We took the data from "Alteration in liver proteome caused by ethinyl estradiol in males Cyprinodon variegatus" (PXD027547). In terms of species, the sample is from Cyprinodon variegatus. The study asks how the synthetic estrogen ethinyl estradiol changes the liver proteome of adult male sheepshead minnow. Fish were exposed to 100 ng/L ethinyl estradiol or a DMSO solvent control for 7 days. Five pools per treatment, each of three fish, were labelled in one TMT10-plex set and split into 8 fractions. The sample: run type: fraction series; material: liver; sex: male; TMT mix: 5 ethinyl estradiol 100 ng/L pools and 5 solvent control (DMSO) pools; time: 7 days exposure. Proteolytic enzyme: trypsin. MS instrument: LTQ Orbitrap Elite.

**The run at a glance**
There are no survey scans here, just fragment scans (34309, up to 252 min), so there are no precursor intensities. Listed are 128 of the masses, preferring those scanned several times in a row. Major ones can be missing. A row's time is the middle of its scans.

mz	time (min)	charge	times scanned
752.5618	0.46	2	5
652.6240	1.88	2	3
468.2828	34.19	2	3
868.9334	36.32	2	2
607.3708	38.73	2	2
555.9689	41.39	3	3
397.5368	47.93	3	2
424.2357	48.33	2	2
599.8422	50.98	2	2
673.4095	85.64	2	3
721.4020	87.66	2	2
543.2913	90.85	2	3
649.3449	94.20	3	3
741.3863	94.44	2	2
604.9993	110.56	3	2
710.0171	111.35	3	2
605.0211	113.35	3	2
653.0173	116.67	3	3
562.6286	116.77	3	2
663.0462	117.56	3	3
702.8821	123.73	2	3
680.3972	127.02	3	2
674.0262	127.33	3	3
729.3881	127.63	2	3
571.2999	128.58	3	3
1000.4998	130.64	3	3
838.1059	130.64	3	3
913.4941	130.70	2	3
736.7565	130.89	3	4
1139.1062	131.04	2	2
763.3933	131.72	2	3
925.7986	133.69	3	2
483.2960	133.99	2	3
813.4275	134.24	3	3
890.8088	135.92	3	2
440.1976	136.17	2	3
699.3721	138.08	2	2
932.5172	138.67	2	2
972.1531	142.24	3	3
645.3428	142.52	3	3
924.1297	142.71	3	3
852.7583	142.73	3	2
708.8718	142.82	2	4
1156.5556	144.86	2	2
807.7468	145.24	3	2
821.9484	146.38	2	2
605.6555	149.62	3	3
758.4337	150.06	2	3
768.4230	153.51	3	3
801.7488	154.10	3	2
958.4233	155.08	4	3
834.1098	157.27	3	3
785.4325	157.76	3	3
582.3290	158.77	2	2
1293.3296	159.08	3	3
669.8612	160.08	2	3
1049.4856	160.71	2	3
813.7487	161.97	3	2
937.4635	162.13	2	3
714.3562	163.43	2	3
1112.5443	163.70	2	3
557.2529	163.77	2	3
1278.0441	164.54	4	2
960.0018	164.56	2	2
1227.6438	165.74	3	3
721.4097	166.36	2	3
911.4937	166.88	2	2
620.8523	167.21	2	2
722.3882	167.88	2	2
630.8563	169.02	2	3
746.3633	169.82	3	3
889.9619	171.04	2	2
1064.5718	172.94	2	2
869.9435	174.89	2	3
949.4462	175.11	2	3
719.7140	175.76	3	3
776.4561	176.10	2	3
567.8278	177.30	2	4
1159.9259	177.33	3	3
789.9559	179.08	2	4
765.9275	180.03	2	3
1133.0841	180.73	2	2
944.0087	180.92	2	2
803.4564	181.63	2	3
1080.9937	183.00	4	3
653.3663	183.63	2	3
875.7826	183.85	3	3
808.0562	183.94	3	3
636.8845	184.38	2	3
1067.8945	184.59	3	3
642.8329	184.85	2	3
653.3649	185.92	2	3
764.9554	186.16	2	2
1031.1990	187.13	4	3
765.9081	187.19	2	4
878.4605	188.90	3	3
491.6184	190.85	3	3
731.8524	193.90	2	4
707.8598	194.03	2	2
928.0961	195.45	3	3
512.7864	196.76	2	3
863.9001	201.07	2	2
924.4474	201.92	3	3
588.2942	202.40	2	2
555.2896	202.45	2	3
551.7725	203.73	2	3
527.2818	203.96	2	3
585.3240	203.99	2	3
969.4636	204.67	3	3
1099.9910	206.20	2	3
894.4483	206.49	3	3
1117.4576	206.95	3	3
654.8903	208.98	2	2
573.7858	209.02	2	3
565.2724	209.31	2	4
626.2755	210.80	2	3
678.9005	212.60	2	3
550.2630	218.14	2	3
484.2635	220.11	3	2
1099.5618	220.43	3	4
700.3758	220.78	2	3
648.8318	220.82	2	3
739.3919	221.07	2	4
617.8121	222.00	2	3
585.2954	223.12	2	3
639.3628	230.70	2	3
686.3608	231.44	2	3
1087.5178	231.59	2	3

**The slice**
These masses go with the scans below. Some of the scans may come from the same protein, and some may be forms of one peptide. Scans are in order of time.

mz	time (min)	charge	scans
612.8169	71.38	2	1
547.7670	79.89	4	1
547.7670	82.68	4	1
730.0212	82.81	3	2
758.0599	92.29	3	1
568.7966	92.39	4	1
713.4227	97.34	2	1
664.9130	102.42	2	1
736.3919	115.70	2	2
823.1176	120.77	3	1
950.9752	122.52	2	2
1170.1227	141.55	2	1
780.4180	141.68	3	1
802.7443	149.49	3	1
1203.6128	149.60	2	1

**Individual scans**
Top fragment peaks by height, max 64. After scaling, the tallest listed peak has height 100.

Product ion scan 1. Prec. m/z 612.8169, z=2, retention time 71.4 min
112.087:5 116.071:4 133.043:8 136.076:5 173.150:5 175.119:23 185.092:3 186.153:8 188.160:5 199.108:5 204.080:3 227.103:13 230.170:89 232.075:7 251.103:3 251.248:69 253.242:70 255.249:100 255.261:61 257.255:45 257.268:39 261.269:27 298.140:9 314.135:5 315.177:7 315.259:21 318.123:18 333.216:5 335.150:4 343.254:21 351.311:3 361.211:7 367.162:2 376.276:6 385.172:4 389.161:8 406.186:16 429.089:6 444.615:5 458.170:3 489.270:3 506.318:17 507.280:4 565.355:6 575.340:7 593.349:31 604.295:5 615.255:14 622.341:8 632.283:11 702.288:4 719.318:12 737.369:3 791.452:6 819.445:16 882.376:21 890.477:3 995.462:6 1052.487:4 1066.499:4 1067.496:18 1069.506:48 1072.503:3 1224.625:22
Peptide call: [TMT6plex]-IYSPEAC[Carbamidomethyl]R, 99%
Source protein: Uricase (A0A3Q2CAG1)
Peaks accounted for:
m/z 112.087: R-NH3 immonium
m/z 133.043: C(cam) immonium
m/z 136.076: Y immonium
m/z 175.119: y1
m/z 230.170: intact tag
m/z 298.140: int(PEA)
m/z 314.135: int(SPE)
m/z 315.259: a1
m/z 318.123: y2-NH3
m/z 335.150: y2
m/z 343.254: b1
m/z 385.172: int(SPEA)
m/z 389.161: y3-NH3
m/z 406.186: y3
m/z 458.170: int(PEAC[Carbamidomethyl])
m/z 506.318: b2
m/z 565.355: a3
m/z 575.340: b3-H2O
m/z 593.349: b3
m/z 615.255: y5-NH3
m/z 632.283: y5
m/z 702.288: y6-NH3
m/z 719.318: y6
m/z 791.452: a5
m/z 819.445: b5
m/z 882.376: y7
m/z 890.477: b6
m/z 1224.625: prec

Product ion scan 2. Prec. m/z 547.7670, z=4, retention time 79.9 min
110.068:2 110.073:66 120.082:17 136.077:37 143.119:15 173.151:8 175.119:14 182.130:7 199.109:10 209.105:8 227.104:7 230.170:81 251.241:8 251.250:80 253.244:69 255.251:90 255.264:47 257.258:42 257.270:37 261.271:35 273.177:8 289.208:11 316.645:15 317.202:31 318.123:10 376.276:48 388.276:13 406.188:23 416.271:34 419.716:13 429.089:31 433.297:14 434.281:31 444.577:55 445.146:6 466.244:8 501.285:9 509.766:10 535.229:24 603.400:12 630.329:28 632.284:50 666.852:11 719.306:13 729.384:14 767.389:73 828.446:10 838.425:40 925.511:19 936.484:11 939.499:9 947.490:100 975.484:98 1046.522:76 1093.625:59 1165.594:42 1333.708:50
Against scan 1, this peptide measures about 963.42 Da heavier. The peaks in common include that scan's y1, y3 and y5.
Peptide call: [TMT6plex]-N[Deamidated]GVEHAHAFIYSPEAC[Carbamidomethyl]R, 95%
Source protein: Uricase (A0A3Q2CAG1)
Peaks accounted for:
m/z 110.073: H immonium
m/z 120.082: F immonium
m/z 136.077: Y immonium
m/z 175.119: y1
m/z 230.170: intact tag
m/z 316.645: y5 2+
m/z 317.202: a1
m/z 318.123: y2-NH3
m/z 406.188: y3
m/z 419.716: b6 2+
m/z 501.285: b3
m/z 535.229: y4
m/z 630.329: b4
m/z 632.284: y5
m/z 767.389: b5
m/z 838.425: b6
m/z 947.490: a7
m/z 975.484: b7
m/z 1046.522: b8

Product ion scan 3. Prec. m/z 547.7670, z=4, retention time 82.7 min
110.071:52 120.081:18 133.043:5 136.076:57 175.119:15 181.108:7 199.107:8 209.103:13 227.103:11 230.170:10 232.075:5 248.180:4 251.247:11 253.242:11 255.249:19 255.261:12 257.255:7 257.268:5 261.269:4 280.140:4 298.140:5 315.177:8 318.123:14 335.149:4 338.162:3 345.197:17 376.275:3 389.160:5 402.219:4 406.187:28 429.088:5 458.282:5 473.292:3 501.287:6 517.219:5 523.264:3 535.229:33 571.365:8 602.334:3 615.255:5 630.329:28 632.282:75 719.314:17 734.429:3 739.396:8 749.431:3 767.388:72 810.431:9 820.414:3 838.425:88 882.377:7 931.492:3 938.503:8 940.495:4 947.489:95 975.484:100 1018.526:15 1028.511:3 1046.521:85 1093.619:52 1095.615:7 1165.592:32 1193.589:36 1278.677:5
Same precursor as scan 2, but 3 min later. Shared peaks include that scan's b5, b6, b7, b8, y1, y3, y4 and y5.
Peptide call: [TMT6plex]-N[Deamidated]GVEHAHAFIYSPEAC[Carbamidomethyl]R, 99%
Source protein: Uricase (A0A3Q2CAG1)
Peaks accounted for:
m/z 110.071: H immonium
m/z 120.081: F immonium
m/z 133.043: C(cam) immonium
m/z 136.076: Y immonium
m/z 175.119: y1
m/z 181.108: int(HA-CO)
m/z 199.107: int(PE-CO)
m/z 209.103: int(HA)
m/z 227.103: int(PE)
m/z 230.170: intact tag
m/z 232.075: int(AC[Carbamidomethyl])
m/z 280.140: int(AHA)
m/z 298.140: int(PEA)
m/z 318.123: y2-NH3
m/z 335.149: y2
m/z 345.197: b1
m/z 389.160: y3-NH3
m/z 402.219: b2
m/z 406.187: y3
m/z 473.292: a3
m/z 501.287: b3
m/z 517.219: y4-H2O
m/z 535.229: y4
m/z 602.334: a4
m/z 615.255: y5-NH3
m/z 630.329: b4
m/z 632.282: y5
m/z 719.314: y6
m/z 739.396: a5
m/z 767.388: b5
m/z 810.431: a6
m/z 820.414: b6-H2O
m/z 838.425: b6
m/z 882.377: y7
m/z 947.489: a7
m/z 975.484: b7
m/z 1018.526: a8
m/z 1028.511: b8-H2O
m/z 1046.521: b8
m/z 1165.592: a9
m/z 1193.589: b9

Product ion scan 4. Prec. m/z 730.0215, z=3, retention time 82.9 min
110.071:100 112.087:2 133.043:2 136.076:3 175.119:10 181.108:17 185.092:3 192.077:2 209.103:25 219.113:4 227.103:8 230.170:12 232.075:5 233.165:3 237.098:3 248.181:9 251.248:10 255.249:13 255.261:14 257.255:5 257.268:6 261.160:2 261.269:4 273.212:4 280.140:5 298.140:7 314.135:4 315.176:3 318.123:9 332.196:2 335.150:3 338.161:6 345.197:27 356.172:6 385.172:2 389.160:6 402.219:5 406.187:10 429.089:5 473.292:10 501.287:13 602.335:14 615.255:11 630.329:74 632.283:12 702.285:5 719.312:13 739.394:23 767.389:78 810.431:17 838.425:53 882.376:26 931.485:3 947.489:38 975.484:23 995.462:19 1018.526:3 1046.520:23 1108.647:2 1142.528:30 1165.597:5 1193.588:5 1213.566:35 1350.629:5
The same neutral mass as scan 2, in a different charge state, but 3 min later. The peaks in common include that scan's b4, b5, b6, b7, b8, y1, y3 and y5.
Peptide call: [TMT6plex]-N[Deamidated]GVEHAHAFIYSPEAC[Carbamidomethyl]R, 99%
Source protein: Uricase (A0A3Q2CAG1)
Peaks accounted for:
m/z 110.071: H immonium
m/z 112.087: R-NH3 immonium
m/z 133.043: C(cam) immonium
m/z 136.076: Y immonium
m/z 175.119: y1
m/z 181.108: int(HA-CO)
m/z 185.092: int(SP)
m/z 209.103: int(HA)
m/z 219.113: int(AF)
m/z 227.103: int(PE)
m/z 230.170: intact tag
m/z 232.075: int(AC[Carbamidomethyl])
m/z 233.165: int(FI-CO)
m/z 261.160: int(FI)
m/z 280.140: int(AHA)
m/z 298.140: int(PEA)
m/z 314.135: int(SPE)
m/z 318.123: y2-NH3
m/z 332.196: int(AFI)
m/z 335.150: y2
m/z 345.197: b1
m/z 356.172: int(HAF)
m/z 385.172: int(SPEA)
m/z 389.160: y3-NH3
m/z 402.219: b2
m/z 406.187: y3
m/z 473.292: a3
m/z 501.287: b3
m/z 602.335: a4
m/z 615.255: y5-NH3
m/z 630.329: b4
m/z 632.283: y5
m/z 702.285: y6-NH3
m/z 719.312: y6
m/z 739.394: a5
m/z 767.389: b5
m/z 810.431: a6
m/z 838.425: b6
m/z 882.376: y7
m/z 947.489: a7
m/z 975.484: b7
m/z 995.462: y8
m/z 1018.526: a8
m/z 1046.520: b8
m/z 1142.528: y9
m/z 1165.597: a9
m/z 1193.588: b9
m/z 1213.566: y10
m/z 1350.629: y11

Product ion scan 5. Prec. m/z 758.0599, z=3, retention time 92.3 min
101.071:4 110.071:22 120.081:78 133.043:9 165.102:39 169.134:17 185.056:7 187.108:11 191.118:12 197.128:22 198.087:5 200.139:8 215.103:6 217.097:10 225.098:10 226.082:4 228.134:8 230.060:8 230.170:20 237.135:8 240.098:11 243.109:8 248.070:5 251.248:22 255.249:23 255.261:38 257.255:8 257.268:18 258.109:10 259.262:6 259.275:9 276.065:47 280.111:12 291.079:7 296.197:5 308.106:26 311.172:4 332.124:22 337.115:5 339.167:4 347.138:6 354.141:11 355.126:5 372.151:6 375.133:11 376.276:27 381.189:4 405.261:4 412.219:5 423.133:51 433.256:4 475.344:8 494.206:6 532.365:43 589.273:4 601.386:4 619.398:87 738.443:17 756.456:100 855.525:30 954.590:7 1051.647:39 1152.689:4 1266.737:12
Peptide call: FC[Carbamidomethyl]DVEQNLGGTPVVHSGVK[TMT6plex], 99%
Source protein: Uricase (A0A3Q2CAG1)
Peaks accounted for:
m/z 101.071: Q immonium
m/z 110.071: H immonium
m/z 120.081: F immonium
m/z 133.043: C(cam) immonium
m/z 169.134: int(PV-CO)
m/z 187.108: int(DV-CO)
m/z 197.128: int(PV)
m/z 200.139: int(NL-CO)
m/z 215.103: int(DV)
m/z 225.098: int(HS)
m/z 228.134: int(NL)
m/z 230.170: intact tag
m/z 237.135: int(VH)
m/z 240.098: int(EQ-H2O)
m/z 243.109: int(QN)
m/z 248.070: int(C[Carbamidomethyl]D-CO)
m/z 258.109: int(EQ)
m/z 276.065: int(C[Carbamidomethyl]D)
m/z 280.111: a2
m/z 296.197: int(PVV)
m/z 308.106: b2
m/z 354.141: int(EQN-H2O)
m/z 372.151: int(EQN)
m/z 375.133: int(C[Carbamidomethyl]DV)
m/z 376.276: y1
m/z 381.189: int(VHSG)
m/z 423.133: b3
m/z 433.256: int(PVVH)
m/z 475.344: y2
m/z 532.365: y3
m/z 601.386: y4-H2O
m/z 619.398: y4
m/z 738.443: y5-H2O
m/z 756.456: y5
m/z 855.525: y6
m/z 954.590: y7
m/z 1051.647: y8
m/z 1152.689: y9
m/z 1266.737: y11

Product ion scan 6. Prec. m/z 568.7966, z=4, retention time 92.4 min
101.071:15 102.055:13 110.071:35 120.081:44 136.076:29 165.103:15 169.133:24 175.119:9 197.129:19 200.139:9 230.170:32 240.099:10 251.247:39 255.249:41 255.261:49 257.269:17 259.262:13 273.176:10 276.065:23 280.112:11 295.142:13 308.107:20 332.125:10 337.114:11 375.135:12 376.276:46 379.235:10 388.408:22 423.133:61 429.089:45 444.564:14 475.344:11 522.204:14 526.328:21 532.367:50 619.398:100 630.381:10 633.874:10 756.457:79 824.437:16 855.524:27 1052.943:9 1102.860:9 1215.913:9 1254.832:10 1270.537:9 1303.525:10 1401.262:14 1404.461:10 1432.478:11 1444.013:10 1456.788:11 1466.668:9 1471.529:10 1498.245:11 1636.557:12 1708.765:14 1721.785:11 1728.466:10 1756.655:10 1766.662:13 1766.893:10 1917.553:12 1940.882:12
Same neutral mass as scan 5, in a different charge state and at about the same time. Shared peaks include that scan's b2, b3, y1, y2, y3, y4, y5 and y6.
Peptide call: FC[Carbamidomethyl]DVEQNLGGTPVVHSGVK[TMT6plex], 99%
Source protein: Uricase (A0A3Q2CAG1)
Peaks accounted for:
m/z 101.071: Q immonium
m/z 102.055: E immonium
m/z 110.071: H immonium
m/z 120.081: F immonium
m/z 169.133: int(PV-CO)
m/z 197.129: int(PV)
m/z 230.170: intact tag
m/z 276.065: int(C[Carbamidomethyl]D)
m/z 280.112: a2
m/z 308.107: b2
m/z 375.135: int(C[Carbamidomethyl]DV)
m/z 376.276: y1
m/z 423.133: b3
m/z 475.344: y2
m/z 522.204: b4
m/z 526.328: y8 2+
m/z 532.367: y3
m/z 619.398: y4
m/z 633.874: y11 2+
m/z 756.457: y5
m/z 855.524: y6

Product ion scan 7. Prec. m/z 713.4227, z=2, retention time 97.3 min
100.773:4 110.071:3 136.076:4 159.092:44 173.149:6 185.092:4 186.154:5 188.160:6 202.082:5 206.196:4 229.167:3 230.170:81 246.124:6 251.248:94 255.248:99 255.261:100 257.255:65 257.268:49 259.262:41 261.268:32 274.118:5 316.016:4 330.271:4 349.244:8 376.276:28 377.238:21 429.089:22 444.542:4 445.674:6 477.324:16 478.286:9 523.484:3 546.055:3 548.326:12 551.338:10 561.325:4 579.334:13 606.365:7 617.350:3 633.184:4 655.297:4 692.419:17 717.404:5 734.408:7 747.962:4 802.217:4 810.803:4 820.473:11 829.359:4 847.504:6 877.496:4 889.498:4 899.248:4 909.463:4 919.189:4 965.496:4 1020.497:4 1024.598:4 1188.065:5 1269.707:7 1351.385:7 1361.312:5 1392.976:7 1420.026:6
Peptide call: [TMT6plex]-FTTLQETK[TMT6plex], 99%
Source protein: Uricase (A0A3Q2CAG1)
Peaks accounted for:
m/z 230.170: intact tag
m/z 349.244: a1
m/z 376.276: y1
m/z 377.238: b1
m/z 477.324: y2
m/z 478.286: b2
m/z 551.338: a3
m/z 561.325: b3-H2O
m/z 579.334: b3
m/z 606.365: y3
m/z 692.419: b4
m/z 717.404: y4-NH3
m/z 820.473: b5
m/z 847.504: y5

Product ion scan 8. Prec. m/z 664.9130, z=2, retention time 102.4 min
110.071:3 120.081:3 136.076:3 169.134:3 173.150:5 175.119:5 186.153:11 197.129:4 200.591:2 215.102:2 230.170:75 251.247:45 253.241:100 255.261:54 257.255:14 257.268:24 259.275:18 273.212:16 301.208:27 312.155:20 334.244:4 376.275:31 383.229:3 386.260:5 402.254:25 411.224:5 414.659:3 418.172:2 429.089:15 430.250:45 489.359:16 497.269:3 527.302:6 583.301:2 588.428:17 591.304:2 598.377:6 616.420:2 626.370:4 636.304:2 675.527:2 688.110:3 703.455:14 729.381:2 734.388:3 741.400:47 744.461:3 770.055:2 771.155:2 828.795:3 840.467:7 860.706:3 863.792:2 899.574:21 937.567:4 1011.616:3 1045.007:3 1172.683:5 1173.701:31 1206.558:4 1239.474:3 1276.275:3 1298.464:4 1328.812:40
Peptide call: [TMT6plex]-AEPVDVLK[TMT6plex], 99%
Source protein: Thrombospondin-like N-terminal domain-containing protein (A0A3Q2GLF4)
Peaks accounted for:
m/z 230.170: intact tag
m/z 273.212: a1
m/z 301.208: b1
m/z 312.155: int(PVD)
m/z 376.275: y1
m/z 402.254: a2
m/z 411.224: int(PVDV)
m/z 430.250: b2
m/z 489.359: y2
m/z 527.302: b3
m/z 588.428: y3
m/z 598.377: a4
m/z 626.370: b4
m/z 703.455: y4
m/z 741.400: b5
m/z 840.467: b6
m/z 899.574: y6
m/z 1328.812: prec

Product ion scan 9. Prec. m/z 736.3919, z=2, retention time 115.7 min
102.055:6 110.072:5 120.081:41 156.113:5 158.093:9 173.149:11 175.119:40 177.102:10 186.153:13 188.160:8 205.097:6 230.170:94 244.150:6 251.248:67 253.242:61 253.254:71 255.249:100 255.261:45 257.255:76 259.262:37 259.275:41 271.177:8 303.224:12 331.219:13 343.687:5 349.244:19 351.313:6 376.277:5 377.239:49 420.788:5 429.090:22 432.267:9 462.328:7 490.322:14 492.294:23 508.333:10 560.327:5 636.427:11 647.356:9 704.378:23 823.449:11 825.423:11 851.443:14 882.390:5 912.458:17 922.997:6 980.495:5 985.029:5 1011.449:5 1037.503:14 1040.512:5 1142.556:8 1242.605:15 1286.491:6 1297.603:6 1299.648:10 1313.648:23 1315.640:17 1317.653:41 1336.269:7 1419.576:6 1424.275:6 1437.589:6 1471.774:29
Peptide call: [TMT6plex]-TTQSGFEGFLR, 99%
Source protein: Uricase (A0A3Q2CAG1)
Peaks accounted for:
m/z 102.055: E immonium
m/z 120.081: F immonium
m/z 158.093: y1-NH3
m/z 175.119: y1
m/z 230.170: intact tag
m/z 271.177: y2-NH3
m/z 303.224: a1
m/z 331.219: b1
m/z 432.267: b2
m/z 492.294: y4
m/z 560.327: b3
m/z 647.356: b4
m/z 704.378: b5
m/z 823.449: a6
m/z 825.423: y7
m/z 851.443: b6
m/z 912.458: y8
m/z 980.495: b7
m/z 1037.503: b8
m/z 1040.512: y9
m/z 1471.774: prec

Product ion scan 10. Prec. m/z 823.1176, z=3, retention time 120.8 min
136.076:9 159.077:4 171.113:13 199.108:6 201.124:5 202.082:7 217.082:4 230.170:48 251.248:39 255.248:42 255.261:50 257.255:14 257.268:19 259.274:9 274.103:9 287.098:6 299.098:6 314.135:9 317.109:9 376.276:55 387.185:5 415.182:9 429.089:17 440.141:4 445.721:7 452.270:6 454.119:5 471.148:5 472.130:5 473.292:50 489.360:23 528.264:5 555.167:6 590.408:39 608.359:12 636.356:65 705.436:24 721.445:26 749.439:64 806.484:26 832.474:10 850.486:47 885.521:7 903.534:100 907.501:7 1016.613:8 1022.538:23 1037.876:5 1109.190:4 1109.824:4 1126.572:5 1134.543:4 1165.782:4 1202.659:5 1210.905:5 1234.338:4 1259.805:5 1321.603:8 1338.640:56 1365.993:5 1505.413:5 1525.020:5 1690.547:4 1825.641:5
Peptide call: K[TMT6plex]DYLTGDNSDIIPTDTIK[TMT6plex], 99%
Source protein: Uricase (A0A3Q2CAG1)
Peaks accounted for:
m/z 136.076: Y immonium
m/z 159.077: int(TG)
m/z 171.113: int(PT-CO)
m/z 199.108: int(PT)
m/z 202.082: int(NS)
m/z 217.082: int(TD)
m/z 230.170: intact tag
m/z 274.103: int(TGD)
m/z 287.098: int(GDN)
m/z 299.098: int(DNS-H2O)
m/z 314.135: int(PTD)
m/z 317.109: int(DNS)
m/z 376.276: y1
m/z 387.185: int(LTGD)
m/z 415.182: int(PTDT)
m/z 452.270: y6 2+
m/z 473.292: b2
m/z 489.360: y2
m/z 528.264: int(PTDTI)
m/z 590.408: y3
m/z 608.359: a3
m/z 636.356: b3
m/z 705.436: y4
m/z 721.445: a4
m/z 749.439: b4
m/z 806.484: y5
m/z 832.474: b5-H2O
m/z 850.486: b5
m/z 885.521: y6-H2O
m/z 903.534: y6
m/z 907.501: b6
m/z 1016.613: y7
m/z 1022.538: b7
m/z 1321.603: b10-NH3
m/z 1338.640: b10

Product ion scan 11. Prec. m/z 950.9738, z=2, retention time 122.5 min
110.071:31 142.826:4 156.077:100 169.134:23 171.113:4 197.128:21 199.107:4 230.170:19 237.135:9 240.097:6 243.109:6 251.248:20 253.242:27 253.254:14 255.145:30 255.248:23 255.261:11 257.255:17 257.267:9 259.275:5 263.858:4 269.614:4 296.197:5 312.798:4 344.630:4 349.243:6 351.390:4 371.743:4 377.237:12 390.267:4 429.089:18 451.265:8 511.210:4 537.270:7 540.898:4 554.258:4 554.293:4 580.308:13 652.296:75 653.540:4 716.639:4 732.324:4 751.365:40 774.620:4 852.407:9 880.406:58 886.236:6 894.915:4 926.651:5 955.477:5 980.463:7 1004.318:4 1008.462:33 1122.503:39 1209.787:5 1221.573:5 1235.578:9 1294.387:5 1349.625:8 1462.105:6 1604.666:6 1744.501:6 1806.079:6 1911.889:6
Peptide call: [TMT6plex]-FC[Carbamidomethyl]DVEQNLGGTPVVH, 99%
Source protein: Uricase (A0A3Q2CAG1)
Peaks accounted for:
m/z 110.071: H immonium
m/z 156.077: y1
m/z 169.134: int(PV-CO)
m/z 171.113: int(LG)
m/z 197.128: int(PV)
m/z 199.107: int(TP)
m/z 230.170: intact tag
m/z 237.135: y2-H2O
m/z 243.109: int(QN)
m/z 255.145: y2
m/z 296.197: int(PVV)
m/z 349.243: a1
m/z 377.237: b1
m/z 451.265: y4
m/z 537.270: b2
m/z 652.296: b3
m/z 751.365: b4
m/z 852.407: a5
m/z 880.406: b5
m/z 980.463: a6
m/z 1008.462: b6
m/z 1122.503: b7
m/z 1235.578: b8
m/z 1349.625: b10

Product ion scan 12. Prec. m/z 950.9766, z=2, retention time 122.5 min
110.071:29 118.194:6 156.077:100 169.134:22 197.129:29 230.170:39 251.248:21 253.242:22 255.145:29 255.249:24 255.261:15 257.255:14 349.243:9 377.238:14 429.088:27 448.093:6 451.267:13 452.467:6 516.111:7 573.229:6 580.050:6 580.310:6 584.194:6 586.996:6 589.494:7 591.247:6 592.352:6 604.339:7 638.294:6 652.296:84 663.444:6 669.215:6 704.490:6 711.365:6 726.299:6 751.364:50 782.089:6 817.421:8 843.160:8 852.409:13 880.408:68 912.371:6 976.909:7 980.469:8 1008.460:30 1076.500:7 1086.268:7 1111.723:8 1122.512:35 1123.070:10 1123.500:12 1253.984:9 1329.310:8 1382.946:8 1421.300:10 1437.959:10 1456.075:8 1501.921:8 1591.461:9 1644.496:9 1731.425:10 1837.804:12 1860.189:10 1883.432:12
The same precursor as scan 11 and at about the same time. Shared peaks include scan 11's b3, b4, b5, b6, b7, y1, y2 and y4.
Peptide call: [TMT6plex]-FC[Carbamidomethyl]DVEQNLGGTPVVH, 99%
Source protein: Uricase (A0A3Q2CAG1)
Peaks accounted for:
m/z 110.071: H immonium
m/z 156.077: y1
m/z 169.134: int(PV-CO)
m/z 197.129: int(PV)
m/z 230.170: intact tag
m/z 255.145: y2
m/z 349.243: a1
m/z 377.238: b1
m/z 451.267: y4
m/z 652.296: b3
m/z 751.364: b4
m/z 852.409: a5
m/z 880.408: b5
m/z 980.469: a6
m/z 1008.460: b6
m/z 1122.512: b7

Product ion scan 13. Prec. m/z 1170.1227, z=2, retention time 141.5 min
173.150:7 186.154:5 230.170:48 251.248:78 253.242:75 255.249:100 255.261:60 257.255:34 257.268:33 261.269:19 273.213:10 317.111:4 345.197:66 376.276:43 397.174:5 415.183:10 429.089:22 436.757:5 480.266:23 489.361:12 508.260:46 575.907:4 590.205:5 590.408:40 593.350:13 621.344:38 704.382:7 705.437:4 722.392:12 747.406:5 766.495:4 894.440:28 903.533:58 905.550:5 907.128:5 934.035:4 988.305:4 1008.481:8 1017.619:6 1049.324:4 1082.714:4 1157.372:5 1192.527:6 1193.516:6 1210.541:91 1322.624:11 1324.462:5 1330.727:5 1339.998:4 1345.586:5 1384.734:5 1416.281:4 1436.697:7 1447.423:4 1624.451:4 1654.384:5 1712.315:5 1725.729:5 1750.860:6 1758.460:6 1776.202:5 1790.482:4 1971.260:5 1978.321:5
Relative to scan 10, this peptide measures about 128.10 Da lighter. Shared peaks include scan 10's y1, y2, y3, y4 and y6. Shifted by that mass: that scan's b2 to 345.197 (b1 here), b3 to 508.260 (b2 here), b4 to 621.344 (b3 here), b5 to 722.392 (b4 here), b7 to 894.440 (b6 here).
Peptide call: [TMT6plex]-DYLTGDNSDIIPTDTIK[TMT6plex], 99%
Source protein: Uricase (A0A3Q2CAG1)
Peaks accounted for:
m/z 230.170: intact tag
m/z 317.111: int(DNS)
m/z 345.197: b1
m/z 376.276: y1
m/z 415.183: int(PTDT)
m/z 480.266: a2
m/z 489.361: y2
m/z 508.260: b2
m/z 590.408: y3
m/z 593.350: a3
m/z 621.344: b3
m/z 704.382: b4-H2O
m/z 705.437: y4
m/z 722.392: b4
m/z 894.440: b6
m/z 903.533: y6
m/z 1008.481: b7
m/z 1192.527: b9-H2O
m/z 1193.516: b9-NH3
m/z 1210.541: b9

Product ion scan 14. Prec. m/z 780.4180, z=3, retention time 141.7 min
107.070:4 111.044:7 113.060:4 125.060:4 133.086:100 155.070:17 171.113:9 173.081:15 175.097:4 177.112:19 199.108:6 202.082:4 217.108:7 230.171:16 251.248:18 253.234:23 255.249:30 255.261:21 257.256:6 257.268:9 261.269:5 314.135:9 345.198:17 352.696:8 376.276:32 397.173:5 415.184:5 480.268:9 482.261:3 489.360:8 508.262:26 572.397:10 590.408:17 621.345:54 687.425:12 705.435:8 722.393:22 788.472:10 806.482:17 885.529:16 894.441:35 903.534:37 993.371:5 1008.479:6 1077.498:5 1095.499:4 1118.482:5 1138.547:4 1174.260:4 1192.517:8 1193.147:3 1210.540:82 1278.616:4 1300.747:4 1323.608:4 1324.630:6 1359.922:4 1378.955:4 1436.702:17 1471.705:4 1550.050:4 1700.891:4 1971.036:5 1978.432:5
The same neutral mass as scan 13, at another charge and at about the same time. The peaks in common include scan 13's b6, b7, b9, y1, y2, y3, y4 and y6.
Peptide call: [TMT6plex]-DYLTGDNSDIIPTDTIK[TMT6plex], 99%
Source protein: Uricase (A0A3Q2CAG1)
Peaks accounted for:
m/z 171.113: int(PT-CO)
m/z 199.108: int(PT)
m/z 202.082: int(NS)
m/z 230.171: intact tag
m/z 314.135: int(PTD)
m/z 345.198: b1
m/z 376.276: y1
m/z 415.184: int(PTDT)
m/z 480.268: a2
m/z 489.360: y2
m/z 508.262: b2
m/z 572.397: y3-H2O
m/z 590.408: y3
m/z 621.345: b3
m/z 687.425: y4-H2O
m/z 705.435: y4
m/z 722.393: b4
m/z 788.472: y5-H2O
m/z 806.482: y5
m/z 885.529: y6-H2O
m/z 894.441: b6
m/z 903.534: y6
m/z 1008.479: b7
m/z 1077.498: b8-H2O
m/z 1210.540: b9
m/z 1436.702: b11
m/z 1700.891: y14-H2O

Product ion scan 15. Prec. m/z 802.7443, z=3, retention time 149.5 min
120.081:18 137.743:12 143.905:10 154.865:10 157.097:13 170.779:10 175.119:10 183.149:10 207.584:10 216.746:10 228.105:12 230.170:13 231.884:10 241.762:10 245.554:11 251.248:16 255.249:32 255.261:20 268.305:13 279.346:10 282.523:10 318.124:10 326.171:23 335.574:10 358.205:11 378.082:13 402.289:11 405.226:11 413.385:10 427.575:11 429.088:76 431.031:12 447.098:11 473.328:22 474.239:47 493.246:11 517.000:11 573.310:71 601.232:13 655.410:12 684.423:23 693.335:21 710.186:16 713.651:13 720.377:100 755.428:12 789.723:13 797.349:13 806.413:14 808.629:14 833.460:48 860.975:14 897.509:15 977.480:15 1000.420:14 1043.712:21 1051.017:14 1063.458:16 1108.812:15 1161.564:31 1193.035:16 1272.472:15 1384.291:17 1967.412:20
Peptide call: [TMT6plex]-DEVFLPLDSPSGNITGTVC[Carbamidomethyl]R, 90%
Source protein: Uricase (A0A3Q2CAG1)
Peaks accounted for:
m/z 120.081: F immonium
m/z 175.119: y1
m/z 230.170: intact tag
m/z 318.124: y2-NH3
m/z 326.171: int(PLD)
m/z 474.239: b2
m/z 573.310: b3
m/z 693.335: y6
m/z 720.377: b4
m/z 806.413: y7
m/z 833.460: b5
m/z 977.480: y9
m/z 1161.564: y11

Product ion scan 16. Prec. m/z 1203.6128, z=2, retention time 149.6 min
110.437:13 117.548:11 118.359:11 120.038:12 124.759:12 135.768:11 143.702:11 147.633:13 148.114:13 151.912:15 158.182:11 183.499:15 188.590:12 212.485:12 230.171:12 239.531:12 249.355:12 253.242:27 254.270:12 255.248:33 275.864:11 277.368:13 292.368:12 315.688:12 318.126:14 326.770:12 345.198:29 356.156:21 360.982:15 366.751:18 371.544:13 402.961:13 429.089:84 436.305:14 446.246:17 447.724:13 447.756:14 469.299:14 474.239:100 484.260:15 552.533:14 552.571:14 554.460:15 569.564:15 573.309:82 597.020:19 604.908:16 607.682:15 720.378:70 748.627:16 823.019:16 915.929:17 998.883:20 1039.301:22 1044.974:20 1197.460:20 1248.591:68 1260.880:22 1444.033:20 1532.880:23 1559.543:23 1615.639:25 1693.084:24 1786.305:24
The same neutral mass as scan 15, in a different charge state and at about the same time. Recurring here: that scan's b2, b3 and b4.
Peptide call: [TMT6plex]-DEVFLPLDSPSGNITGTVC[Carbamidomethyl]R, 90%
Source protein: Uricase (A0A3Q2CAG1)
Peaks accounted for:
m/z 230.171: intact tag
m/z 318.126: y2-NH3
m/z 345.198: b1
m/z 356.156: int(PSGN)
m/z 446.246: a2
m/z 474.239: b2
m/z 573.309: b3
m/z 720.378: b4
m/z 1248.591: y12

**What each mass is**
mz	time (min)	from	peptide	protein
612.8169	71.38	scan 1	[TMT6plex]-IYSPEAC[Carbamidomethyl]R	Uricase (A0A3Q2CAG1)
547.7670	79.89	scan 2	[TMT6plex]-N[Deamidated]GVEHAHAFIYSPEAC[Carbamidomethyl]R	Uricase (A0A3Q2CAG1)
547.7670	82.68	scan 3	[TMT6plex]-N[Deamidated]GVEHAHAFIYSPEAC[Carbamidomethyl]R	Uricase (A0A3Q2CAG1)
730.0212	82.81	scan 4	[TMT6plex]-N[Deamidated]GVEHAHAFIYSPEAC[Carbamidomethyl]R	Uricase (A0A3Q2CAG1)
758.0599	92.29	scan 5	FC[Carbamidomethyl]DVEQNLGGTPVVHSGVK[TMT6plex]	Uricase (A0A3Q2CAG1)
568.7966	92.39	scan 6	FC[Carbamidomethyl]DVEQNLGGTPVVHSGVK[TMT6plex]	Uricase (A0A3Q2CAG1)
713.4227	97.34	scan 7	[TMT6plex]-FTTLQETK[TMT6plex]	Uricase (A0A3Q2CAG1)
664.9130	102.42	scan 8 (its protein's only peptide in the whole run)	[TMT6plex]-AEPVDVLK[TMT6plex]	Thrombospondin-like N-terminal domain-containing protein (A0A3Q2GLF4) (rests on one peptide)
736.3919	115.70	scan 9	[TMT6plex]-TTQSGFEGFLR	Uricase (A0A3Q2CAG1)
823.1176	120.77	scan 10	K[TMT6plex]DYLTGDNSDIIPTDTIK[TMT6plex]	Uricase (A0A3Q2CAG1)
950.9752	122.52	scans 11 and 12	[TMT6plex]-FC[Carbamidomethyl]DVEQNLGGTPVVH	Uricase (A0A3Q2CAG1)
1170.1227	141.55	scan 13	[TMT6plex]-DYLTGDNSDIIPTDTIK[TMT6plex]	Uricase (A0A3Q2CAG1)
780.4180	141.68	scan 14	[TMT6plex]-DYLTGDNSDIIPTDTIK[TMT6plex]	Uricase (A0A3Q2CAG1)
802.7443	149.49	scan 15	[TMT6plex]-DEVFLPLDSPSGNITGTVC[Carbamidomethyl]R	Uricase (A0A3Q2CAG1)
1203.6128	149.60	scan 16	[TMT6plex]-DEVFLPLDSPSGNITGTVC[Carbamidomethyl]R	Uricase (A0A3Q2CAG1)

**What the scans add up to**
- Scans 1, 2, 3, 4, 5, 6, 7, 9, 10, 11, 12, 13, 14, 15 and 16: 9 peptides of Uricase (A0A3Q2CAG1). These scans cover residues 32-49, 100-135, 142-152, 155-162 and 238-257 of its 263 residues.